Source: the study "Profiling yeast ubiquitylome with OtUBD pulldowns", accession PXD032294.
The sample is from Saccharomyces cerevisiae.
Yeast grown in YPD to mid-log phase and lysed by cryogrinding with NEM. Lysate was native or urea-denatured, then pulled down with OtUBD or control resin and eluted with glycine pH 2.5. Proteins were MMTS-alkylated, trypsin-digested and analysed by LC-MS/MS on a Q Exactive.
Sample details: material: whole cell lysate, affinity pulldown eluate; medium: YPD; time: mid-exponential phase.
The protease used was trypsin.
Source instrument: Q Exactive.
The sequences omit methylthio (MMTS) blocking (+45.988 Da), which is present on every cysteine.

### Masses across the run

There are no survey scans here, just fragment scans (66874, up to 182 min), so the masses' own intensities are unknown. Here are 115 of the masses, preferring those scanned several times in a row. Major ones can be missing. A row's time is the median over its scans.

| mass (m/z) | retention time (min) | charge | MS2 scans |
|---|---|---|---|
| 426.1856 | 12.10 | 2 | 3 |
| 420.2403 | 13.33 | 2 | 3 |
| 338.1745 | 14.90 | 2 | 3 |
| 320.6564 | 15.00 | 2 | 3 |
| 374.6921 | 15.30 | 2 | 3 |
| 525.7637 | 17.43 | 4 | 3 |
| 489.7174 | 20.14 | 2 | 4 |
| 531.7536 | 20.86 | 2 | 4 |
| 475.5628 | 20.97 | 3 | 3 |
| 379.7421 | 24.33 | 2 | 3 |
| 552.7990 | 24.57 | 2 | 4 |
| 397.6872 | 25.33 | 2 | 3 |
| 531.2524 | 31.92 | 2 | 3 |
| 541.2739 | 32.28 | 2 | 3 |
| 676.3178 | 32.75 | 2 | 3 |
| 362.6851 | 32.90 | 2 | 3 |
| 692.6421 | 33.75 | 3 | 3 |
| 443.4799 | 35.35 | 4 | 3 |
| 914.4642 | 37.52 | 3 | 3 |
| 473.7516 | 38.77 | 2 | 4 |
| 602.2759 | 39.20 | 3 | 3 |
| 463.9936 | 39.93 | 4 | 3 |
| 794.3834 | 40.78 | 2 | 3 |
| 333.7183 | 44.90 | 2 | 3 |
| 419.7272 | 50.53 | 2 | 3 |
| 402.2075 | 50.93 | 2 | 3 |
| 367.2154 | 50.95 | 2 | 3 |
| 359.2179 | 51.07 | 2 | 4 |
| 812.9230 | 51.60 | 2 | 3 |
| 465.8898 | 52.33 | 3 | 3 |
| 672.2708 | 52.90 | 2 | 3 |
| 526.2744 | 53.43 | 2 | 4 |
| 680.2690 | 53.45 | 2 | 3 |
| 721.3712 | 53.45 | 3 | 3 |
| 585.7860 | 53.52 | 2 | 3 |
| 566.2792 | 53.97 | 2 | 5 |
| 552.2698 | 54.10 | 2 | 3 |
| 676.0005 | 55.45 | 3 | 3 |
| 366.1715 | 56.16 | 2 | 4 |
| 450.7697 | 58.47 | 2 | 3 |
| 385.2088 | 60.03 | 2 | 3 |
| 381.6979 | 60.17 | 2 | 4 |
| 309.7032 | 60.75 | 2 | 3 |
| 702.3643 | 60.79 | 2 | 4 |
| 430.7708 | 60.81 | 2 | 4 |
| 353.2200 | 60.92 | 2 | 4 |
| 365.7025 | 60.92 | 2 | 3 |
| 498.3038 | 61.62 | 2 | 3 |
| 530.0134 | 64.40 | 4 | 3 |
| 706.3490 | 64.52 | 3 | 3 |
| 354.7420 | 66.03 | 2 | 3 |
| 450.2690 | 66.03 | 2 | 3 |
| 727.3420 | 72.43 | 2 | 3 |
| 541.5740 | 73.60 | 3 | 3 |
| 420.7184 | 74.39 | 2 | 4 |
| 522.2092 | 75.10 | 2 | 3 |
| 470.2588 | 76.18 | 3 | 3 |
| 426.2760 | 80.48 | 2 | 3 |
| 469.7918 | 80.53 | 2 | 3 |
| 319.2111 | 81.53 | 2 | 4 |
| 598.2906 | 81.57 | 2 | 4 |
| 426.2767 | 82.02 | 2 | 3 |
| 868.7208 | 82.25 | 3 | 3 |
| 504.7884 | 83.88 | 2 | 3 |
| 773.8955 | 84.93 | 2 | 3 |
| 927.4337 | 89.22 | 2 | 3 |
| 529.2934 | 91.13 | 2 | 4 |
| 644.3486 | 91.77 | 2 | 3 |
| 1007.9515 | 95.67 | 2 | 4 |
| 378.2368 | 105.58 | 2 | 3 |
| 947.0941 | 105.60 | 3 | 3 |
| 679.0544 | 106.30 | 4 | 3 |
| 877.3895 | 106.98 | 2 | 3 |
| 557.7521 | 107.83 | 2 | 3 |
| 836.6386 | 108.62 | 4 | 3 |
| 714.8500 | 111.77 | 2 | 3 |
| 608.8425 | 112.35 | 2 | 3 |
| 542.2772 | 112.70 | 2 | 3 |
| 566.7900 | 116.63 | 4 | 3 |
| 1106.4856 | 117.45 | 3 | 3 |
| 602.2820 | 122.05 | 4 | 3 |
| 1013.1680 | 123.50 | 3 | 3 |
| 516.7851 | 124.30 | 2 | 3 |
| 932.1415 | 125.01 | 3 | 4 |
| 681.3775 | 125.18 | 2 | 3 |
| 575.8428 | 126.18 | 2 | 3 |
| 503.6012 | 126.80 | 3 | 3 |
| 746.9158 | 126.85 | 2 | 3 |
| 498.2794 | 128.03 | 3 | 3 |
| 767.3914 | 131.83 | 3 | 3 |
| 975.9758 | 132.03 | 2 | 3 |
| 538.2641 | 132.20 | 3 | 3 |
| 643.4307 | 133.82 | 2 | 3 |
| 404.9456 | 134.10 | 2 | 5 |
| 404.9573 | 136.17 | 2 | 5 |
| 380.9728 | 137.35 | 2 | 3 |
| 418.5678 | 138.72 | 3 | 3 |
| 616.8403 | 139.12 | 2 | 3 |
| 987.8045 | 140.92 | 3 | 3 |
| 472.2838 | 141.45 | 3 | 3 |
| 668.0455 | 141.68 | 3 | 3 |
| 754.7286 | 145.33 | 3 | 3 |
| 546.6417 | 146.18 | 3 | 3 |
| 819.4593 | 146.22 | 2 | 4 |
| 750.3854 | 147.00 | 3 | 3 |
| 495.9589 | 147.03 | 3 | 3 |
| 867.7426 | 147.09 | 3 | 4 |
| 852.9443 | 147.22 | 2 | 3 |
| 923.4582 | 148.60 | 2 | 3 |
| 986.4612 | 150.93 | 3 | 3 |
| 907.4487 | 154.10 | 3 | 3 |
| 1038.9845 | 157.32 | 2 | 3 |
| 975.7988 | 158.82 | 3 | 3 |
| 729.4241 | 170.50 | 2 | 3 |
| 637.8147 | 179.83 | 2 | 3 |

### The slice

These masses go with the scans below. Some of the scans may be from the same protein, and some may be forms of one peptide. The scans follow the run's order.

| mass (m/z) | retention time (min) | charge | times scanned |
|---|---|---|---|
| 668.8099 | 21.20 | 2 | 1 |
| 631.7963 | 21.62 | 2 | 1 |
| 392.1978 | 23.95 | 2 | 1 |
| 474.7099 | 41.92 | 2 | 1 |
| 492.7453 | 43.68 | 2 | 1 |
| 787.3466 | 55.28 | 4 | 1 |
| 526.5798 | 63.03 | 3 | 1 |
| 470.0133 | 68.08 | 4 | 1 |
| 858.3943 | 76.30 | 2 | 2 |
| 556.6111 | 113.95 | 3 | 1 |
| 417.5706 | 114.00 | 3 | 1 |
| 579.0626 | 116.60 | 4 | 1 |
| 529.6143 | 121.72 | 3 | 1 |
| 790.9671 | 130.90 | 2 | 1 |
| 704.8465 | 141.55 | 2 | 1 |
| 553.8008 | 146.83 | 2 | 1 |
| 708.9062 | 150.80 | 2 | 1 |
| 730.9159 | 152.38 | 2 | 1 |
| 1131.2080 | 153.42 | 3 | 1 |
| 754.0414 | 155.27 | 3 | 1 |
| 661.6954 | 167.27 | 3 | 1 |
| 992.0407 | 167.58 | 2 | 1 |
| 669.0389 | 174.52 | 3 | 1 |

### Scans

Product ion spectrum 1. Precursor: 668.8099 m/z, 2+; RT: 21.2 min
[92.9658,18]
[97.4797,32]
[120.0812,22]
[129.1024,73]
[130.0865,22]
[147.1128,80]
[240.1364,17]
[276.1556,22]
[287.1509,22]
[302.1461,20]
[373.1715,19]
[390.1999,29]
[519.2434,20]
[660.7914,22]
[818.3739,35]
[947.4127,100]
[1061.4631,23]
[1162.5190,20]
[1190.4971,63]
Best match: FRQEQEENEK
Estimated confidence: 0.90
From: Midasin (MDN1, Q12019)
Ions assigned: 120.0812 -> imm(F); 129.1024 -> y1-H2O; 130.0865 -> y1-NH3; 147.1128 -> y1; 276.1556 -> y2; 287.1509 -> b2-NH3; 373.1715 -> y3-NH3; 390.1999 -> y3; 519.2434 -> y4; 818.3739 -> b6; 947.4127 -> b7; 1061.4631 -> b8; 1162.5190 -> a9; 1190.4971 -> b9

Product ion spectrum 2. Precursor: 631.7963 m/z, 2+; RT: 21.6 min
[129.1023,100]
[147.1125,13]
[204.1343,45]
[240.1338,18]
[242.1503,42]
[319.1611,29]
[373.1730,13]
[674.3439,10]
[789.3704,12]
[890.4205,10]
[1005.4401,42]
Best match: EKDTDQNLDGK
Estimated confidence: 0.99
From: Midasin (MDN1, Q12019)
Ions assigned: 129.1023 -> y1-H2O; 147.1125 -> y1; 204.1343 -> y2; 240.1338 -> b2-H2O; 319.1611 -> y3; 373.1730 -> b3; 674.3439 -> y6; 789.3704 -> y7; 890.4205 -> y8; 1005.4401 -> y9

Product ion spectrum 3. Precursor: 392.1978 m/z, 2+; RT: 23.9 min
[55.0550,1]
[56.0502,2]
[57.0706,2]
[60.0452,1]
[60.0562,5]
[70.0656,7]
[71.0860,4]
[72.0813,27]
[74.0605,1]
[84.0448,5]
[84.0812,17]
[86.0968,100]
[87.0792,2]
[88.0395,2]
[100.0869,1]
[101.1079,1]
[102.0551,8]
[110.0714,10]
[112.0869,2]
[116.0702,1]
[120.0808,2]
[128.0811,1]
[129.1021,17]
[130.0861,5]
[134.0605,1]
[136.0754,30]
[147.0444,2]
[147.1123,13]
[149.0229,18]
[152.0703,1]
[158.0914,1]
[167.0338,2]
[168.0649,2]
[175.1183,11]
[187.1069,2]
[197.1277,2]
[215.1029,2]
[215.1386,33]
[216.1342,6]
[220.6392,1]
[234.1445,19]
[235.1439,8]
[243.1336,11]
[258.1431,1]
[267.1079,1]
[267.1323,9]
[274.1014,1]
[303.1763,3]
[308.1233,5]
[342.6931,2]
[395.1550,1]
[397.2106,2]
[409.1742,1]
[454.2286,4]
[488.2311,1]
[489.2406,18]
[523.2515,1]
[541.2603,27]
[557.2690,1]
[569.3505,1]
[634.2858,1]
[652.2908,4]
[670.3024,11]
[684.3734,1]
Best match: LESGYSK
Estimated confidence: 0.99
From: Midasin (MDN1, Q12019)
Ions assigned: 60.0452 -> imm(S); 84.0448 -> imm(E-H2O); 84.0812 -> imm(K-NH3); 86.0968 -> imm(L/I); 101.1079 -> imm(K); 102.0551 -> imm(E); 129.1021 -> y1-H2O; 130.0861 -> y1-NH3; 136.0754 -> imm(Y); 147.1123 -> y1; 215.1386 -> a2; 216.1342 -> y2-H2O; 234.1445 -> y2; 243.1336 -> b2; 274.1014 -> internal ESG; 308.1233 -> internal SGY; 395.1550 -> internal SGYS; 397.2106 -> y3; 454.2286 -> y4; 523.2515 -> y5-H2O; 541.2603 -> y5; 652.2908 -> y6-H2O; 670.3024 -> y6

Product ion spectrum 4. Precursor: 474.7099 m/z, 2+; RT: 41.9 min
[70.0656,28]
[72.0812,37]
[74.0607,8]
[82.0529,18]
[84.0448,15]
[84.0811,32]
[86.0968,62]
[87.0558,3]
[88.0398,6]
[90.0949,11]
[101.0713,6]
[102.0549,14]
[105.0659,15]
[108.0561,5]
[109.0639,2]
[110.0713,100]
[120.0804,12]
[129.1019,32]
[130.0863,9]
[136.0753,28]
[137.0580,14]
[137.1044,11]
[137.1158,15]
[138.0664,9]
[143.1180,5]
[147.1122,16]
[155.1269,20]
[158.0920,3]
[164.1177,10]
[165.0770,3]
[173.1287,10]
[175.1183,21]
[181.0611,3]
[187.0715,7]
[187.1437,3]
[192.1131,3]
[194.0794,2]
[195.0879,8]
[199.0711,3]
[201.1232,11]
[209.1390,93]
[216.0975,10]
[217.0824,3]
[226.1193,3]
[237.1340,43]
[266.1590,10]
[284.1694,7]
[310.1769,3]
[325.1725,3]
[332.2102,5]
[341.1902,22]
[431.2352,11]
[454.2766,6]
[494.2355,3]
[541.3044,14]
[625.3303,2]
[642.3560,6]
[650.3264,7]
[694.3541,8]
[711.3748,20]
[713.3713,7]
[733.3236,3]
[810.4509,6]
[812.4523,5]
Best match: SQMEYYK
Estimated confidence: 0.85
From: Midasin (MDN1, Q12019)
Ions assigned: 84.0448 -> imm(E-H2O); 84.0811 -> imm(K-NH3); 101.0713 -> imm(Q); 102.0549 -> imm(E); 129.1019 -> y1-H2O; 130.0863 -> y1-NH3; 136.0753 -> imm(Y); 147.1122 -> y1; 199.0711 -> b2-NH3; 216.0975 -> b2; 310.1769 -> y2; 733.3236 -> y5

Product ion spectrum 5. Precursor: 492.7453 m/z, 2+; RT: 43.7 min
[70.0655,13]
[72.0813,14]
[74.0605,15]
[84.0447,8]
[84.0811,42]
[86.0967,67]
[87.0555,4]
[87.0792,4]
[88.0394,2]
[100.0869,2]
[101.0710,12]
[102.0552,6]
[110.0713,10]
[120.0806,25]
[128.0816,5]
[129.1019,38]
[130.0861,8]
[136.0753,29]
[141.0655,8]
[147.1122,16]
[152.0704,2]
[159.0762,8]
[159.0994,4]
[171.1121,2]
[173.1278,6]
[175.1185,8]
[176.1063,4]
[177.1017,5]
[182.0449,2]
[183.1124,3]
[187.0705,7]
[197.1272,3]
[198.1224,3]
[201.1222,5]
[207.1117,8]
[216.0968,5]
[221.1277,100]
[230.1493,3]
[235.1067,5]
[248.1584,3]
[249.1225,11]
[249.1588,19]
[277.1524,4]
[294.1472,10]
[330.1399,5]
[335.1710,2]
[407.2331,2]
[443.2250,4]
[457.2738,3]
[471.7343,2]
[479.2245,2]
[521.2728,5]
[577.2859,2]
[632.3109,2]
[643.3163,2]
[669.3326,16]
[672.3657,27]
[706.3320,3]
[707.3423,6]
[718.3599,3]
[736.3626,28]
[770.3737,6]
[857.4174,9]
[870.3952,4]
Best match: TFSQNLM[Oxidation]K
Estimated confidence: 0.99
From: Midasin (MDN1, Q12019)
Ions assigned: 74.0605 -> a1; 84.0447 -> imm(Q-NH3); 84.0811 -> imm(K-NH3); 86.0967 -> imm(L/I); 87.0555 -> imm(N); 101.0710 -> imm(Q); 120.0806 -> imm(F); 129.1019 -> y1-H2O; 130.0861 -> y1-NH3; 147.1122 -> y1; 207.1117 -> internal FS-CO; 216.0968 -> internal SQ; 221.1277 -> a2; 230.1493 -> y2-CH4SO; 235.1067 -> internal FS; 249.1225 -> b2; 294.1472 -> y2; 330.1399 -> internal SQN; 407.2331 -> y3; 443.2250 -> internal SQNL; 457.2738 -> y4-CH4SO; 521.2728 -> y4; 632.3109 -> y5-NH3; 672.3657 -> y6-CH4SO; 736.3626 -> y6

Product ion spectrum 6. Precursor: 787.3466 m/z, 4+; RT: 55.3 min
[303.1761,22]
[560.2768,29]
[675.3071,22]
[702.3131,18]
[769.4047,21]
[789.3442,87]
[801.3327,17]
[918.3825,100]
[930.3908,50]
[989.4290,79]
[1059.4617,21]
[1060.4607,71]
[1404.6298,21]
Best match: EKDTDQNLDGKNQEEDVQAAENDEQQR
Estimated confidence: 0.90
From: Midasin (MDN1, Q12019)
Ions assigned: 303.1761 -> y2; 560.2768 -> y4; 675.3071 -> y5; 789.3442 -> y6; 918.3825 -> y7; 930.3908 -> b16++; 989.4290 -> y8; 1059.4617 -> b9; 1060.4607 -> y9

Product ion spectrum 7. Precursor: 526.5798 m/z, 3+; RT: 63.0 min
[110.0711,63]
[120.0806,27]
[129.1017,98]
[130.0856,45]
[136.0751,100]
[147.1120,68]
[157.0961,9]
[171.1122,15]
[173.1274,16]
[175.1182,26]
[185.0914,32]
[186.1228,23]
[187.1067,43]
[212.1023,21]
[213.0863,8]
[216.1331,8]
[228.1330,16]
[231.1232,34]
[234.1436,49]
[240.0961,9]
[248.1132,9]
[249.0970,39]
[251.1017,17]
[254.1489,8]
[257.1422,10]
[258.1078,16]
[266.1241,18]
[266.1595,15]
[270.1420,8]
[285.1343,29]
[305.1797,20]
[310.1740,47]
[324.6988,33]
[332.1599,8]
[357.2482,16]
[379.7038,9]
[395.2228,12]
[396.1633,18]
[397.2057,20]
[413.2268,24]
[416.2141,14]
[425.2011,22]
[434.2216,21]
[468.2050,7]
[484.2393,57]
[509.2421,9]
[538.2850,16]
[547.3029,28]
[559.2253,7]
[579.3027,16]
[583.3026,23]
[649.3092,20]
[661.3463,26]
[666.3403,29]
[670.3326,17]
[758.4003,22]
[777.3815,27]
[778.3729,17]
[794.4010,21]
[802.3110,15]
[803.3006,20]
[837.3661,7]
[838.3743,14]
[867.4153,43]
Best match: QHFYEDPNLEASK
Estimated confidence: 0.99
From: Midasin (MDN1, Q12019)
Ions assigned: 110.0711 -> imm(H); 120.0806 -> imm(F); 129.1017 -> y1-H2O; 130.0856 -> y1-NH3; 136.0751 -> imm(Y); 147.1120 -> y1; 216.1331 -> y2-H2O; 234.1436 -> y2; 248.1132 -> b2-H2O; 249.0970 -> b2-NH3; 266.1241 -> b2; 305.1797 -> y3; 379.7038 -> y7++; 396.1633 -> b3-NH3; 416.2141 -> y4-H2O; 434.2216 -> y4; 547.3029 -> y5; 559.2253 -> b4-NH3; 661.3463 -> y6; 758.4003 -> y7; 802.3110 -> b6-H2O; 803.3006 -> b6-NH3

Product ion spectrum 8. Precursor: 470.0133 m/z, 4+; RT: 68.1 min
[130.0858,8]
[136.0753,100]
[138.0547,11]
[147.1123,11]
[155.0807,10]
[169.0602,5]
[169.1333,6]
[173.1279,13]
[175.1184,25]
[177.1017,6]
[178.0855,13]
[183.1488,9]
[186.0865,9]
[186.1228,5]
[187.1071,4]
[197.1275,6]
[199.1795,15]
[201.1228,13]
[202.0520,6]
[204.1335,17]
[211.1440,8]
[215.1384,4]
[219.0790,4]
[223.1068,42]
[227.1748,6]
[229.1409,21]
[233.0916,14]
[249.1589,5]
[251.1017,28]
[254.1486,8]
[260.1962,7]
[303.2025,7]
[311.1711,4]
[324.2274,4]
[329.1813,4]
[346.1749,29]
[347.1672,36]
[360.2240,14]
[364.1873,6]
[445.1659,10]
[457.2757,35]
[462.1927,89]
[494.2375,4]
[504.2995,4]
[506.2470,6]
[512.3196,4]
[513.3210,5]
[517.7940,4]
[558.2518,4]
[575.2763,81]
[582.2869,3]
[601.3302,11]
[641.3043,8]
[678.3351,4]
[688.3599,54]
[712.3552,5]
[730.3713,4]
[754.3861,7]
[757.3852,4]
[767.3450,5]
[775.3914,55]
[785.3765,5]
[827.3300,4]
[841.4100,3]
Best match: AM[Oxidation]QVHKPILLEGSPGVGK
Estimated confidence: 0.99
From: Midasin (MDN1, Q12019)
Ions assigned: 130.0858 -> y1-NH3; 147.1123 -> y1; 155.0807 -> b2-CH4SO; 186.1228 -> y2-H2O; 187.1071 -> y2-NH3; 204.1335 -> y2; 219.0790 -> b2; 229.1409 -> y5++; 303.2025 -> y3; 360.2240 -> y4; 457.2757 -> y5; 517.7940 -> b9++; 601.3302 -> y7; 712.3552 -> y8-H2O; 730.3713 -> y8

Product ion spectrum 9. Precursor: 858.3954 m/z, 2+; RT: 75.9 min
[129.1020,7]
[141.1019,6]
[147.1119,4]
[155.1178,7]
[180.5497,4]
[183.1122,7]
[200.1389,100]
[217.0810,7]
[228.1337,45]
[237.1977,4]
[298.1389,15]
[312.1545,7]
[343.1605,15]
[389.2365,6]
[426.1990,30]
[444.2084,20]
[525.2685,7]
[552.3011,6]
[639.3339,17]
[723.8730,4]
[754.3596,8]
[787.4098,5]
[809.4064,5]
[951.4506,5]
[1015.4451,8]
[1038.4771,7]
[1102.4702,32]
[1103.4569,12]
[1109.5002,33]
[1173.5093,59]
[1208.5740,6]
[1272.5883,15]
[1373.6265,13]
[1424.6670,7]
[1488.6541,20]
Best match: NIDTVASNM[Oxidation]DSYLEK
Estimated confidence: 0.99
From: Midasin (MDN1, Q12019)
Ions assigned: 129.1020 -> y1-H2O; 147.1119 -> y1; 200.1389 -> a2; 217.0810 -> internal DT; 228.1337 -> b2; 343.1605 -> b3; 389.2365 -> y3; 426.1990 -> b4-H2O; 444.2084 -> b4; 525.2685 -> b5-H2O; 552.3011 -> y4; 639.3339 -> y5; 754.3596 -> y6; 1015.4451 -> y8; 1038.4771 -> y9-CH4SO; 1102.4702 -> y9; 1173.5093 -> y10; 1208.5740 -> y11-CH4SO; 1272.5883 -> y11; 1373.6265 -> y12; 1488.6541 -> y13

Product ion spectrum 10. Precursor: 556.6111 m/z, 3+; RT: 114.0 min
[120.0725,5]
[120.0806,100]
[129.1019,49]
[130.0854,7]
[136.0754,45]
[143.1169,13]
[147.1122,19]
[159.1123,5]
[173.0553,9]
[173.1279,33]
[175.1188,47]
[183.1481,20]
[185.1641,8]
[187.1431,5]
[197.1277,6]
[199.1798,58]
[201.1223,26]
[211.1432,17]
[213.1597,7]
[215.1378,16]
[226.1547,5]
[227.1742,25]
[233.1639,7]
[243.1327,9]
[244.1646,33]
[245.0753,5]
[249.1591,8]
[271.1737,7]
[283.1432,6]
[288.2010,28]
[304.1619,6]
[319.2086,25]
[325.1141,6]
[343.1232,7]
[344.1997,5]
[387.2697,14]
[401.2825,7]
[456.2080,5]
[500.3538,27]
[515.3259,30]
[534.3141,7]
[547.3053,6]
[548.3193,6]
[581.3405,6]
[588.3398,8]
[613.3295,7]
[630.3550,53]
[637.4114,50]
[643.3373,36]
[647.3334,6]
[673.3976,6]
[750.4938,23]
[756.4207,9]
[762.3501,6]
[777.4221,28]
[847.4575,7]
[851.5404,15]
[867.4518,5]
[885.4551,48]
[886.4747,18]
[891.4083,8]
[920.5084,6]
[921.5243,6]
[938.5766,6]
Best match: KHYFADEFDNLIR
Estimated confidence: 0.99
From: Midasin (MDN1, Q12019)
Ions assigned: 120.0806 -> imm(F); 136.0754 -> imm(Y); 175.1188 -> y1; 271.1737 -> y2-NH3; 288.2010 -> y2; 401.2825 -> y3; 515.3259 -> y4; 613.3295 -> y5-NH3; 630.3550 -> y5; 647.3334 -> b5; 762.3501 -> b6; 777.4221 -> y6; 891.4083 -> b7

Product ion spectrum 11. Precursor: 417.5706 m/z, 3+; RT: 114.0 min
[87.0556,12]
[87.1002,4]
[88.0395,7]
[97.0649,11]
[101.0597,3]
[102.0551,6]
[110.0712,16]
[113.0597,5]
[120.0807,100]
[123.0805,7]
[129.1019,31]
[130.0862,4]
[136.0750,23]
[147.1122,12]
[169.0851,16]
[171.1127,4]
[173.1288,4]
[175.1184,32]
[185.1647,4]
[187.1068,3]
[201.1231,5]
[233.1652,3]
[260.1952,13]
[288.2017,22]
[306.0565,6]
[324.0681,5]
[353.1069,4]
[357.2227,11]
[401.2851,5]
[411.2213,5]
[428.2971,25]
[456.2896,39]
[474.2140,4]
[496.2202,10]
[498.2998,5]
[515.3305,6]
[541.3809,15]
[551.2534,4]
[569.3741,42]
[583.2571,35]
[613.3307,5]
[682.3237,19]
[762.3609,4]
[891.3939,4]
Best match: RLSVLVSSCLK
Estimated confidence: 0.99
From: Midasin (MDN1, Q12019)
Ions assigned: 129.1019 -> y1-H2O; 130.0862 -> y1-NH3; 147.1122 -> y1; 260.1952 -> y2; 306.0565 -> internal SSC-H2O; 324.0681 -> internal SSC; 357.2227 -> b3; 428.2971 -> a4; 456.2896 -> b4; 496.2202 -> y4; 541.3809 -> a5; 569.3741 -> b5; 583.2571 -> y5; 682.3237 -> y6

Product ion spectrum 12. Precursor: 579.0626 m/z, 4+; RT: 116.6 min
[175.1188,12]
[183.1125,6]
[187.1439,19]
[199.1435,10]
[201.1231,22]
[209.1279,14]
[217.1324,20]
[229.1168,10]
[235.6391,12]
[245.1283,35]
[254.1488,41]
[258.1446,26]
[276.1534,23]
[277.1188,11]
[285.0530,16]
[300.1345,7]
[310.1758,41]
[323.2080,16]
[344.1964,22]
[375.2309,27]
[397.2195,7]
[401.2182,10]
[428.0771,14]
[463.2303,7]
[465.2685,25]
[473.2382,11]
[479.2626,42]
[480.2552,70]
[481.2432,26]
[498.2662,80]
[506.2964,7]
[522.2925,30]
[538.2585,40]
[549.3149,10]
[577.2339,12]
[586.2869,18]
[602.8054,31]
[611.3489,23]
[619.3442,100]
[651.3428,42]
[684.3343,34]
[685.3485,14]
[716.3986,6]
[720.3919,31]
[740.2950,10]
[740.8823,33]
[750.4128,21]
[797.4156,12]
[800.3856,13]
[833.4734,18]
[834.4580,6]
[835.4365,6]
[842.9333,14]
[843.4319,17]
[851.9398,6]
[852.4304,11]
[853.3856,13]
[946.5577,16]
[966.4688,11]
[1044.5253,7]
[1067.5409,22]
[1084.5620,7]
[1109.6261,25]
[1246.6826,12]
Best match: KGPNTIQEQAHYIITPFVEK
Estimated confidence: 0.99
From: Midasin (MDN1, Q12019)
Ions assigned: 201.1231 -> internal VE-CO; 217.1324 -> internal PF-CO; 229.1168 -> internal VE; 245.1283 -> internal PF; 258.1446 -> y2-H2O; 276.1534 -> y2; 310.1758 -> y5++; 344.1964 -> internal PFV; 397.2195 -> b4; 465.2685 -> y8-NH3++; 473.2382 -> internal PFVE; 480.2552 -> b5-H2O; 481.2432 -> b5-NH3; 498.2662 -> b5; 522.2925 -> y4; 602.8054 -> b11++; 611.3489 -> b6; 619.3442 -> y5; 684.3343 -> b12++; 720.3919 -> y6; 740.8823 -> b13++; 797.4156 -> b14++; 833.4734 -> y7; 842.9333 -> y14-H2O++; 843.4319 -> y14-NH3++; 851.9398 -> y14++; 946.5577 -> y8; 1067.5409 -> b10; 1084.5620 -> y19-NH3++; 1109.6261 -> y9; 1246.6826 -> y10

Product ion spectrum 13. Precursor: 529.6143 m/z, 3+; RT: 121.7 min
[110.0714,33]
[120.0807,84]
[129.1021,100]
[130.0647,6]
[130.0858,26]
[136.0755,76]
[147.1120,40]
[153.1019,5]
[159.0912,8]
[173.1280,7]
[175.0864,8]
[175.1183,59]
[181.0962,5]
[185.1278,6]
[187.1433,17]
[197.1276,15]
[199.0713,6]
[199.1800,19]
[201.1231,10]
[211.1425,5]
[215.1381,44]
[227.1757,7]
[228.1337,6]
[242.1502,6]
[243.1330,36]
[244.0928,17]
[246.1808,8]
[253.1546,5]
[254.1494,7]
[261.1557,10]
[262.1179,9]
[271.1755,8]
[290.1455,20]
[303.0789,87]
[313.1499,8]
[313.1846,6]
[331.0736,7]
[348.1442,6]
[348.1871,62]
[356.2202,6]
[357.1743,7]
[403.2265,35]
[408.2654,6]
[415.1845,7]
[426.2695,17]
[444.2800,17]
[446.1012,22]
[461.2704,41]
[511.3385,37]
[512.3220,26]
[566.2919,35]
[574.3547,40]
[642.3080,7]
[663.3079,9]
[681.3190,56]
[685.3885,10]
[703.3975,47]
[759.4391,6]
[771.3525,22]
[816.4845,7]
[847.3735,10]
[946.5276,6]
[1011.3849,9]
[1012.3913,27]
Best match: LEDGINELELISNK
Estimated confidence: 0.99
From: Midasin (MDN1, Q12019)
Ions assigned: 129.1021 -> y1-H2O; 130.0858 -> y1-NH3; 147.1120 -> y1; 215.1381 -> a2; 243.1330 -> b2; 261.1557 -> y2; 348.1871 -> y3; 356.2202 -> internal LEL; 357.1743 -> internal INE; 415.1845 -> b4; 461.2704 -> y4; 574.3547 -> y5; 642.3080 -> b6; 685.3885 -> y6-H2O; 703.3975 -> y6; 771.3525 -> b7; 816.4845 -> y7

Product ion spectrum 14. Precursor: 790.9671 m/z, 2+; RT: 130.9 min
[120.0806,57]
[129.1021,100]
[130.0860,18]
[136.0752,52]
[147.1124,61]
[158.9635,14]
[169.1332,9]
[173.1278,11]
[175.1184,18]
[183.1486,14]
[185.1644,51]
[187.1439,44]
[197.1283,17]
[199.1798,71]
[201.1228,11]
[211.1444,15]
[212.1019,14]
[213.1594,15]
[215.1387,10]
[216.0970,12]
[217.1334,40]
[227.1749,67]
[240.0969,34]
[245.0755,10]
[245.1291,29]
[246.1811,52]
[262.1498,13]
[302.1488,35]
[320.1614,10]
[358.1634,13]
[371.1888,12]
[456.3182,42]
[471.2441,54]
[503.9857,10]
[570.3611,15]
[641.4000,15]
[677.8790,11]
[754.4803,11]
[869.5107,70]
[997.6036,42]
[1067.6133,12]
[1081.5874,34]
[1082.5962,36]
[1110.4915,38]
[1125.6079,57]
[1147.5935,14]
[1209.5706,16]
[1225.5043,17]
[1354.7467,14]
Best match: LLEDLKDLANPIVK
Estimated confidence: 0.99
From: Midasin (MDN1, Q12019)
Ions assigned: 129.1021 -> y1-H2O; 130.0860 -> y1-NH3; 147.1124 -> y1; 183.1486 -> internal PI-CO; 185.1644 -> internal IV-CO; 199.1798 -> a2; 211.1444 -> internal PI; 212.1019 -> internal NP; 213.1594 -> internal IV; 227.1749 -> b2; 245.0755 -> internal ED; 246.1811 -> y2; 456.3182 -> y4; 471.2441 -> b4; 570.3611 -> y5; 641.4000 -> y6; 677.8790 -> y12++; 754.4803 -> y7; 869.5107 -> y8; 997.6036 -> y9; 1125.6079 -> b10; 1354.7467 -> y12

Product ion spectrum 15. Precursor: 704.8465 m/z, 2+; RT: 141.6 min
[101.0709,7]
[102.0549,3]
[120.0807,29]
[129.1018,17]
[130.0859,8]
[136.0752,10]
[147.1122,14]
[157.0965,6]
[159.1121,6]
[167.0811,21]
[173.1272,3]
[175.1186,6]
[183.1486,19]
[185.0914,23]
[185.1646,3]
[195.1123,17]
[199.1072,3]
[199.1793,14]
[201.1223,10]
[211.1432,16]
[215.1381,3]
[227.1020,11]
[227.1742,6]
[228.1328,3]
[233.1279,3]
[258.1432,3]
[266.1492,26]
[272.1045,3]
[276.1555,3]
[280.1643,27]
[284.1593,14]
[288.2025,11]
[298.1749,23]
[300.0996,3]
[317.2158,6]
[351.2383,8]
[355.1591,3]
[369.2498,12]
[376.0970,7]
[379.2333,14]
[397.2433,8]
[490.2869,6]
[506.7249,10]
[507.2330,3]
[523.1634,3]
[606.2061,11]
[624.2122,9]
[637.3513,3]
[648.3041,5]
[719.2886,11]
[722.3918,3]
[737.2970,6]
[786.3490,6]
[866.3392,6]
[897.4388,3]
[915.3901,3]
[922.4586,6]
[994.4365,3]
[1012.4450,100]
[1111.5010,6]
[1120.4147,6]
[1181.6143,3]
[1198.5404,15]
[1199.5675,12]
Best match: LPSVPECFTIEK
Estimated confidence: 0.99
From: Midasin (MDN1, Q12019)
Ions assigned: 102.0549 -> imm(E); 120.0807 -> imm(F); 129.1018 -> y1-H2O; 130.0859 -> y1-NH3; 147.1122 -> y1; 157.0965 -> internal PS-CO; 167.0811 -> internal PS-H2O; 183.1486 -> a2; 185.0914 -> internal PS; 199.1072 -> internal PE-CO; 211.1432 -> b2; 215.1381 -> internal TI; 227.1020 -> internal PE; 258.1432 -> y2-H2O; 266.1492 -> internal PSV-H2O; 276.1555 -> y2; 280.1643 -> b3-H2O; 284.1593 -> internal PSV; 298.1749 -> b3; 369.2498 -> a4; 376.0970 -> internal PEC; 379.2333 -> b4-H2O; 397.2433 -> b4; 490.2869 -> y4; 506.7249 -> y8++; 523.1634 -> internal PECF; 624.2122 -> internal PECFT; 637.3513 -> y5; 648.3041 -> y11++; 737.2970 -> internal PECFTI; 786.3490 -> y6; 915.3901 -> y7; 994.4365 -> y8-H2O; 1012.4450 -> y8; 1111.5010 -> y9; 1198.5404 -> y10

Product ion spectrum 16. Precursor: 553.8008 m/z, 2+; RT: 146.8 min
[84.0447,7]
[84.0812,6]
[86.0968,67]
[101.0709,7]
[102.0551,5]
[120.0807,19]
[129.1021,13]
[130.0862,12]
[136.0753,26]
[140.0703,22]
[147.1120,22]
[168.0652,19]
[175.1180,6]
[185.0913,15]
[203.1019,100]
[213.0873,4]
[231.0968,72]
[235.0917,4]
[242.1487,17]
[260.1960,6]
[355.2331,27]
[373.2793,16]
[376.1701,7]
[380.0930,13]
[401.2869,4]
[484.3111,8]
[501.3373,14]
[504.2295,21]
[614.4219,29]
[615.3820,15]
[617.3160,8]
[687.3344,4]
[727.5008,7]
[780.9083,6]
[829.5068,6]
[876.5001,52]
Best match: TECIIQLLK
Estimated confidence: 0.99
From: Midasin (MDN1, Q12019)
Ions assigned: 84.0447 -> imm(E-H2O); 84.0812 -> imm(K-NH3); 86.0968 -> imm(L/I); 101.0709 -> imm(Q); 102.0551 -> imm(E); 129.1021 -> y1-H2O; 130.0862 -> y1-NH3; 147.1120 -> y1; 203.1019 -> a2; 213.0873 -> b2-H2O; 231.0968 -> b2; 242.1487 -> internal IQ; 260.1960 -> y2; 355.2331 -> internal IIQ; 373.2793 -> y3; 376.1701 -> internal CII; 380.0930 -> b3; 484.3111 -> y4-NH3; 501.3373 -> y4; 504.2295 -> internal CIIQ; 614.4219 -> y5; 727.5008 -> y6; 876.5001 -> y7

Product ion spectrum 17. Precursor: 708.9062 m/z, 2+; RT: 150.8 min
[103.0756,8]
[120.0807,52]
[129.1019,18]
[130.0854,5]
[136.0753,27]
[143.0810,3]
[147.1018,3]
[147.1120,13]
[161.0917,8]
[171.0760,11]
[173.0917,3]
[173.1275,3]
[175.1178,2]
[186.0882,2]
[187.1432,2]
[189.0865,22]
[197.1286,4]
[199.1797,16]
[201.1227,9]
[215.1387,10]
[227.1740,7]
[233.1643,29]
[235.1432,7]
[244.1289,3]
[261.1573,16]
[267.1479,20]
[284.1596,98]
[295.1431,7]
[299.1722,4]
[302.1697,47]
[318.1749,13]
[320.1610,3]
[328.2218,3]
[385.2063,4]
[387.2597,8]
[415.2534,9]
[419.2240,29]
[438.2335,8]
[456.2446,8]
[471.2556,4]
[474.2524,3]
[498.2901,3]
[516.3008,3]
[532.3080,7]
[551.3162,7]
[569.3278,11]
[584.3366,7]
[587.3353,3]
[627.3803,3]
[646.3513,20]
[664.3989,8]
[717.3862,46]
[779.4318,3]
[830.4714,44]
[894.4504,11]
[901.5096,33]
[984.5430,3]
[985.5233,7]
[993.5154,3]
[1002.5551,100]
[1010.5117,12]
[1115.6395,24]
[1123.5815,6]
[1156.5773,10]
Best match: TSLITALANITGNK
Estimated confidence: 0.99
From: Midasin (MDN1, Q12019)
Ions assigned: 129.1019 -> y1-H2O; 130.0854 -> y1-NH3; 147.1120 -> y1; 161.0917 -> a2; 171.0760 -> b2-H2O; 173.0917 -> internal TA; 173.1275 -> internal SL-CO; 186.0882 -> internal AN; 187.1432 -> internal IT-CO; 189.0865 -> b2; 197.1286 -> internal IT-H2O; 199.1797 -> internal LI-CO; 201.1227 -> internal SL; 215.1387 -> internal IT; 227.1740 -> internal LI; 244.1289 -> y2-NH3; 261.1573 -> y2; 284.1596 -> b3-H2O; 299.1722 -> internal LAN; 302.1697 -> b3; 318.1749 -> y3; 328.2218 -> internal LIT; 387.2597 -> a4; 415.2534 -> b4; 419.2240 -> y4; 498.2901 -> b5-H2O; 516.3008 -> b5; 532.3080 -> y5; 569.3278 -> b6-H2O; 587.3353 -> b6; 646.3513 -> y6; 717.3862 -> y7; 830.4714 -> y8; 901.5096 -> y9; 984.5430 -> y10-H2O; 985.5233 -> y10-NH3; 1002.5551 -> y10; 1115.6395 -> y11

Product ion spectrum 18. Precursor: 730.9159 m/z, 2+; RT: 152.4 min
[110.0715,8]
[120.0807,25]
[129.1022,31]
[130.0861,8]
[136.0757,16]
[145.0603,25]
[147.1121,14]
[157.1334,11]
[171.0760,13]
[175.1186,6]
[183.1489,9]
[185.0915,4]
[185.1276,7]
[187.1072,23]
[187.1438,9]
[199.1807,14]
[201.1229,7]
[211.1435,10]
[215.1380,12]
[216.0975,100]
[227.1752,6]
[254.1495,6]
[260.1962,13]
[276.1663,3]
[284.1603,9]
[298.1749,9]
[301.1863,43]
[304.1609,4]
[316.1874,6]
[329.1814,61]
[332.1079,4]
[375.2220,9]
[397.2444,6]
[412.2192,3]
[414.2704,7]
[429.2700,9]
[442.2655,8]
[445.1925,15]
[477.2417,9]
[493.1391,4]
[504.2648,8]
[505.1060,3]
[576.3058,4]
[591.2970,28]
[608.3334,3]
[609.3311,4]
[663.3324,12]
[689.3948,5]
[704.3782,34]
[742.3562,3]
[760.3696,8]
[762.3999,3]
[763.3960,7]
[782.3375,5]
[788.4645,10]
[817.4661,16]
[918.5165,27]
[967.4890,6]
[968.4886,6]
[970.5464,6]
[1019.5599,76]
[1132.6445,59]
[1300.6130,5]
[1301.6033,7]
Best match: SGAIITTILSEDLK
Estimated confidence: 0.99
From: Midasin (MDN1, Q12019)
Ions assigned: 129.1022 -> y1-H2O; 130.0861 -> y1-NH3; 145.0603 -> b2; 147.1121 -> y1; 157.1334 -> internal AI-CO; 185.1276 -> internal AI; 187.1438 -> internal IT-CO; 199.1807 -> internal II-CO; 201.1229 -> internal LS; 215.1380 -> internal IT; 216.0975 -> b3; 227.1752 -> internal II; 260.1962 -> y2; 298.1749 -> internal ITT-H2O; 301.1863 -> a4; 316.1874 -> internal ITT; 329.1814 -> b4; 332.1079 -> internal SED; 375.2220 -> y3; 414.2704 -> a5; 429.2700 -> internal IITT; 442.2655 -> b5; 445.1925 -> internal LSED; 504.2648 -> y4; 591.2970 -> y5; 704.3782 -> y6; 817.4661 -> y7; 918.5165 -> y8; 1019.5599 -> y9; 1132.6445 -> y10

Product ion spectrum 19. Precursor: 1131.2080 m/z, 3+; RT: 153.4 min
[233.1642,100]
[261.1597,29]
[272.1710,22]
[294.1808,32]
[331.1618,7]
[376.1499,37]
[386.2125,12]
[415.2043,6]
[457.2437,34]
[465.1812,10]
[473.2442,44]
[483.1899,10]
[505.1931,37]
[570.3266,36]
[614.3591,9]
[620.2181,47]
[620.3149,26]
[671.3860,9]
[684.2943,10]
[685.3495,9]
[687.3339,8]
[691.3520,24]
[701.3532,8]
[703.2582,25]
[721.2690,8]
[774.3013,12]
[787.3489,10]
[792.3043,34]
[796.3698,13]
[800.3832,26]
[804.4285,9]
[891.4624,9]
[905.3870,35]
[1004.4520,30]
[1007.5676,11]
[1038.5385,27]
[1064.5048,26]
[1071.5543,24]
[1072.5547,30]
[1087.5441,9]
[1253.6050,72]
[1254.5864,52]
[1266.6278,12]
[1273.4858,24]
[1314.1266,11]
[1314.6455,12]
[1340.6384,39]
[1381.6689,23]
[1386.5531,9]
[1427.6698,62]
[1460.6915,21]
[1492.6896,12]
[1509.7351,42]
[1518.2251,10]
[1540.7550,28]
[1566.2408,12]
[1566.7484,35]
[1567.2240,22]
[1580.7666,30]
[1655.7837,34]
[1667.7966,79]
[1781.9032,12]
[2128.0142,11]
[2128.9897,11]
Best match: LFPDYEDTALVTNEKDISSPENLDDIYFK
Estimated confidence: 0.99
From: Midasin (MDN1, Q12019)
Ions assigned: 233.1642 -> a2; 261.1597 -> b2; 294.1808 -> y2; 376.1499 -> internal PDY; 457.2437 -> y3; 473.2442 -> b4; 505.1931 -> internal PDYE; 570.3266 -> y4; 620.2181 -> internal PDYED; 685.3495 -> y5; 721.2690 -> internal PDYEDT; 800.3832 -> y6; 1064.5048 -> y18++; 1253.6050 -> y10; 1314.1266 -> y23++; 1340.6384 -> y11; 1427.6698 -> y12; 1540.7550 -> y13; 1566.2408 -> y27++; 1566.7484 -> y27++ iso1; 1655.7837 -> y14; 2128.0142 -> y18

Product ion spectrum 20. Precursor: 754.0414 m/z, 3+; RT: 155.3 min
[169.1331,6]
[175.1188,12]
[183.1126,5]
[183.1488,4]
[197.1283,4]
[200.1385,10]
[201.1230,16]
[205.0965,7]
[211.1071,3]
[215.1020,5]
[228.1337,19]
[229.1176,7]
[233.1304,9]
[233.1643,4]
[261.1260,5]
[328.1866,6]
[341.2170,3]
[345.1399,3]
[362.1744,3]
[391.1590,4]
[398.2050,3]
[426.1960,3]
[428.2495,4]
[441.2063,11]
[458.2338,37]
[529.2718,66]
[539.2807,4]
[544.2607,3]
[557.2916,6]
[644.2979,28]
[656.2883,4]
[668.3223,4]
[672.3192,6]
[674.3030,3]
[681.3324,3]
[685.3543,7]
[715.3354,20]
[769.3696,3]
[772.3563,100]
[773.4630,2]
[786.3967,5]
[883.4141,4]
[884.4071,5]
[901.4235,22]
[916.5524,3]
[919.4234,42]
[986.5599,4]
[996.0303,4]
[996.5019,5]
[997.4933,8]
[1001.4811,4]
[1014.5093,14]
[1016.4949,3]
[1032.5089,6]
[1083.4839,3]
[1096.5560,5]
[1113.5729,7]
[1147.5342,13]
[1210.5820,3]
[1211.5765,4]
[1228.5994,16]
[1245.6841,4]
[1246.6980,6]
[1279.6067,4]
Best match: INLSEQTDLVDLFGADAPGER
Estimated confidence: 0.99
From: Midasin (MDN1, Q12019)
Ions assigned: 175.1188 -> y1; 183.1126 -> internal LS-H2O; 200.1385 -> a2; 201.1230 -> internal LS; 205.0965 -> internal FG; 211.1071 -> b2-NH3; 215.1020 -> internal VD; 228.1337 -> b2; 229.1176 -> internal DL; 328.1866 -> internal DLV; 341.2170 -> b3; 345.1399 -> internal SEQ; 391.1590 -> internal FGAD; 428.2495 -> b4; 441.2063 -> y4-NH3; 458.2338 -> y4; 529.2718 -> y5; 539.2807 -> b5-H2O; 557.2916 -> b5; 644.2979 -> y6; 668.3223 -> b6-NH3; 685.3543 -> b6; 715.3354 -> y7; 769.3696 -> b7-NH3; 772.3563 -> y8; 786.3967 -> b7; 883.4141 -> b8-H2O; 901.4235 -> b8; 919.4234 -> y9; 996.5019 -> b9-H2O; 1014.5093 -> b9; 1032.5089 -> y10; 1096.5560 -> b10-NH3; 1113.5729 -> b10; 1147.5342 -> y11; 1210.5820 -> b11-H2O; 1211.5765 -> b11-NH3; 1228.5994 -> b11

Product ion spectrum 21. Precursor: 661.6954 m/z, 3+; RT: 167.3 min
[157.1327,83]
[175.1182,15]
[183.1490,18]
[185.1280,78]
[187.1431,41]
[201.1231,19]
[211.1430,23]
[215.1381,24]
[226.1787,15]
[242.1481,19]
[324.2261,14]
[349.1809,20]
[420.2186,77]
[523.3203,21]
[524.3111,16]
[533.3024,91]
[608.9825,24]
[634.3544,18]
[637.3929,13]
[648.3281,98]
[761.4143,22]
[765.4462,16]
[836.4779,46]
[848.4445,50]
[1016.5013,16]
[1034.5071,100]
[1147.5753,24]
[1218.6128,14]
Best match: ALEPIIQAIGESLDIASSR
Estimated confidence: 0.99
From: Midasin (MDN1, Q12019)
Ions assigned: 157.1327 -> a2; 175.1182 -> y1; 183.1490 -> internal PI-CO; 185.1280 -> b2; 201.1231 -> internal SL; 211.1430 -> internal PI; 242.1481 -> internal IQ; 324.2261 -> internal PII; 349.1809 -> y3; 420.2186 -> y4; 523.3203 -> internal PIIQA; 524.3111 -> b5; 533.3024 -> y5; 637.3929 -> b6; 648.3281 -> y6; 761.4143 -> y7; 765.4462 -> b7; 836.4779 -> b8; 848.4445 -> y8; 1016.5013 -> y10-H2O; 1034.5071 -> y10

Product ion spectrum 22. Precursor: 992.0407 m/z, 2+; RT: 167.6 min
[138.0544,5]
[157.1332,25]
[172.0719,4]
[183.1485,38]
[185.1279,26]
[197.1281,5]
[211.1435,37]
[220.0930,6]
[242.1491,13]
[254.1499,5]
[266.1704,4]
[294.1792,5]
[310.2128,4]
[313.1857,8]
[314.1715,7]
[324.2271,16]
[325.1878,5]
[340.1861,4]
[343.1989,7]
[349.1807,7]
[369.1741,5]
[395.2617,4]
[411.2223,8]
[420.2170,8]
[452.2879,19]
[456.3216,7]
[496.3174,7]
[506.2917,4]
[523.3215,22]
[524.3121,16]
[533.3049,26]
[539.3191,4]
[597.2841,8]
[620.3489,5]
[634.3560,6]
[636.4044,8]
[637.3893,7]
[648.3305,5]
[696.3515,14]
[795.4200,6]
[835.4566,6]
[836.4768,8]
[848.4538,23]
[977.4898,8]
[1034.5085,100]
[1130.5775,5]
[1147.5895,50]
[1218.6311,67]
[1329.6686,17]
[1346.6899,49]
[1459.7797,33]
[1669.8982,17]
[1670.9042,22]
The same neutral mass as scan 21, at another charge and at about the same time. Shared peaks include scan 21's b6, b8, y3, y4, y5, y6, y8 and y10.
Best match: ALEPIIQAIGESLDIASSR
Estimated confidence: 0.99
From: Midasin (MDN1, Q12019)
Ions assigned: 157.1332 -> a2; 183.1485 -> internal PI-CO; 185.1279 -> b2; 211.1435 -> internal PI; 242.1491 -> internal IQ; 313.1857 -> internal IQA; 314.1715 -> b3; 324.2271 -> internal PII; 340.1861 -> internal LEP; 349.1807 -> y3; 411.2223 -> b4; 420.2170 -> y4; 452.2879 -> internal PIIQ; 506.2917 -> b5-H2O; 523.3215 -> internal PIIQA; 524.3121 -> b5; 533.3049 -> y5; 636.4044 -> internal PIIQAI; 637.3893 -> b6; 648.3305 -> y6; 835.4566 -> y16++; 836.4768 -> b8; 848.4538 -> y8; 977.4898 -> y9; 1034.5085 -> y10; 1130.5775 -> y11-NH3; 1147.5895 -> y11; 1218.6311 -> y12; 1329.6686 -> y13-NH3; 1346.6899 -> y13; 1459.7797 -> y14; 1669.8982 -> y16; 1670.9042 -> y16 iso1

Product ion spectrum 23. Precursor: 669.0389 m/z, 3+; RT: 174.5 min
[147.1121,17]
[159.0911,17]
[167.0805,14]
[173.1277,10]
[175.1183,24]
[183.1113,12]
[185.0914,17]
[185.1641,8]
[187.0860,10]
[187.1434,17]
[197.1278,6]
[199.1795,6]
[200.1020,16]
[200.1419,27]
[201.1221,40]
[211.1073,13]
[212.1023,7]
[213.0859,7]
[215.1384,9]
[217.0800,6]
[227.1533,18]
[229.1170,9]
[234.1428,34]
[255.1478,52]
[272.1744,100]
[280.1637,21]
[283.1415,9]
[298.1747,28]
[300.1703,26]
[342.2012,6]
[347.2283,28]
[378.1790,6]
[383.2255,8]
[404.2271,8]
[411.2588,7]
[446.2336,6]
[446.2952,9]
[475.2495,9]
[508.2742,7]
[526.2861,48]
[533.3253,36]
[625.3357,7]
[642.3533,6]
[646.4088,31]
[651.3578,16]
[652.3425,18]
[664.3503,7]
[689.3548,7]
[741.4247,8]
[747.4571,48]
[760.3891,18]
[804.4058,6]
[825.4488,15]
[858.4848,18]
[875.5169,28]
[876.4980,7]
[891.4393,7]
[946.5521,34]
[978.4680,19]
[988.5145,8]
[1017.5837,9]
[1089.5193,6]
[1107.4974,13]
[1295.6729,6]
Best match: WLPSLLDYAAQTLSVISK
Estimated confidence: 0.99
From: Midasin (MDN1, Q12019)
Ions assigned: 147.1121 -> y1; 159.0911 -> imm(W); 167.0805 -> internal PS-H2O; 173.1277 -> internal SL-CO; 183.1113 -> internal SL-H2O; 185.0914 -> internal PS; 200.1020 -> internal AQ; 201.1221 -> internal SL; 215.1384 -> y4-NH3++; 229.1170 -> internal LD; 234.1428 -> y2; 272.1744 -> a2; 280.1637 -> internal LPS-H2O; 298.1747 -> internal LPS; 300.1703 -> b2; 342.2012 -> internal LLD; 347.2283 -> y3; 411.2588 -> internal LPSL; 446.2952 -> y4; 526.2861 -> internal PSLLD; 533.3253 -> y5; 646.4088 -> y6; 747.4571 -> y7; 825.4488 -> b7; 858.4848 -> y8-NH3; 875.5169 -> y8; 946.5521 -> y9; 988.5145 -> b8; 1017.5837 -> y10; 1295.6729 -> y12

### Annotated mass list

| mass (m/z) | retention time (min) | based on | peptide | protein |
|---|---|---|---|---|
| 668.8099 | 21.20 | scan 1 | FRQEQEENEK | MDN1 |
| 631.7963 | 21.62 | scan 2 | EKDTDQNLDGK | MDN1 |
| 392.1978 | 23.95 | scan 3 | LESGYSK | MDN1 |
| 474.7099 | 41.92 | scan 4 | SQMEYYK | MDN1 |
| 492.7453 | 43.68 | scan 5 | TFSQNLM[Oxidation]K | MDN1 |
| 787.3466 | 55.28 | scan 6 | EKDTDQNLDGKNQEEDVQAAENDEQQR | MDN1 |
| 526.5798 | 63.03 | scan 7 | QHFYEDPNLEASK | MDN1 |
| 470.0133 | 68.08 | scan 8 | AM[Oxidation]QVHKPILLEGSPGVGK | MDN1 |
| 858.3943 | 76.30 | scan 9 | NIDTVASNM[Oxidation]DSYLEK | MDN1 |
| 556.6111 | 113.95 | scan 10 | KHYFADEFDNLIR | MDN1 |
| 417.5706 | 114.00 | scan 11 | RLSVLVSSCLK | MDN1 |
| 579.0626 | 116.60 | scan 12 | KGPNTIQEQAHYIITPFVEK | MDN1 |
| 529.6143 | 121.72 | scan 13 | LEDGINELELISNK | MDN1 |
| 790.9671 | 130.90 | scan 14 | LLEDLKDLANPIVK | MDN1 |
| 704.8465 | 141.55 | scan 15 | LPSVPECFTIEK | MDN1 |
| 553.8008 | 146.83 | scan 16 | TECIIQLLK | MDN1 |
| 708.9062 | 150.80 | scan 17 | TSLITALANITGNK | MDN1 |
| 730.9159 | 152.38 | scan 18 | SGAIITTILSEDLK | MDN1 |
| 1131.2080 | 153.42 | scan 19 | LFPDYEDTALVTNEKDISSPENLDDIYFK | MDN1 |
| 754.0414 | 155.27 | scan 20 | INLSEQTDLVDLFGADAPGER | MDN1 |
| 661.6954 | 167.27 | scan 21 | ALEPIIQAIGESLDIASSR | MDN1 |
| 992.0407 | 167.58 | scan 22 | ALEPIIQAIGESLDIASSR | MDN1 |
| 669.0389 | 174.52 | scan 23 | WLPSLLDYAAQTLSVISK | MDN1 |

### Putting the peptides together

- Scans 1, 2, 3, 4, 5, 6, 7, 8, 9, 10, 11, 12, 13, 14, 15, 16, 17, 18, 19, 20, 21, 22 and 23: 22 peptides of Midasin (MDN1, Q12019). These scans cover residues 237-248, 565-583, 1044-1063, 1349-1359, 1580-1593, 1670-1678, 1736-1767, 1771-1791, 2688-2701, 2707-2719, 2824-2830, 2932-2939, 3033-3039, 3152-3161, 3181-3209, 3232-3245, 3570-3582, 3600-3614, 3805-3822 and 4170-4196 of its 4910 residues.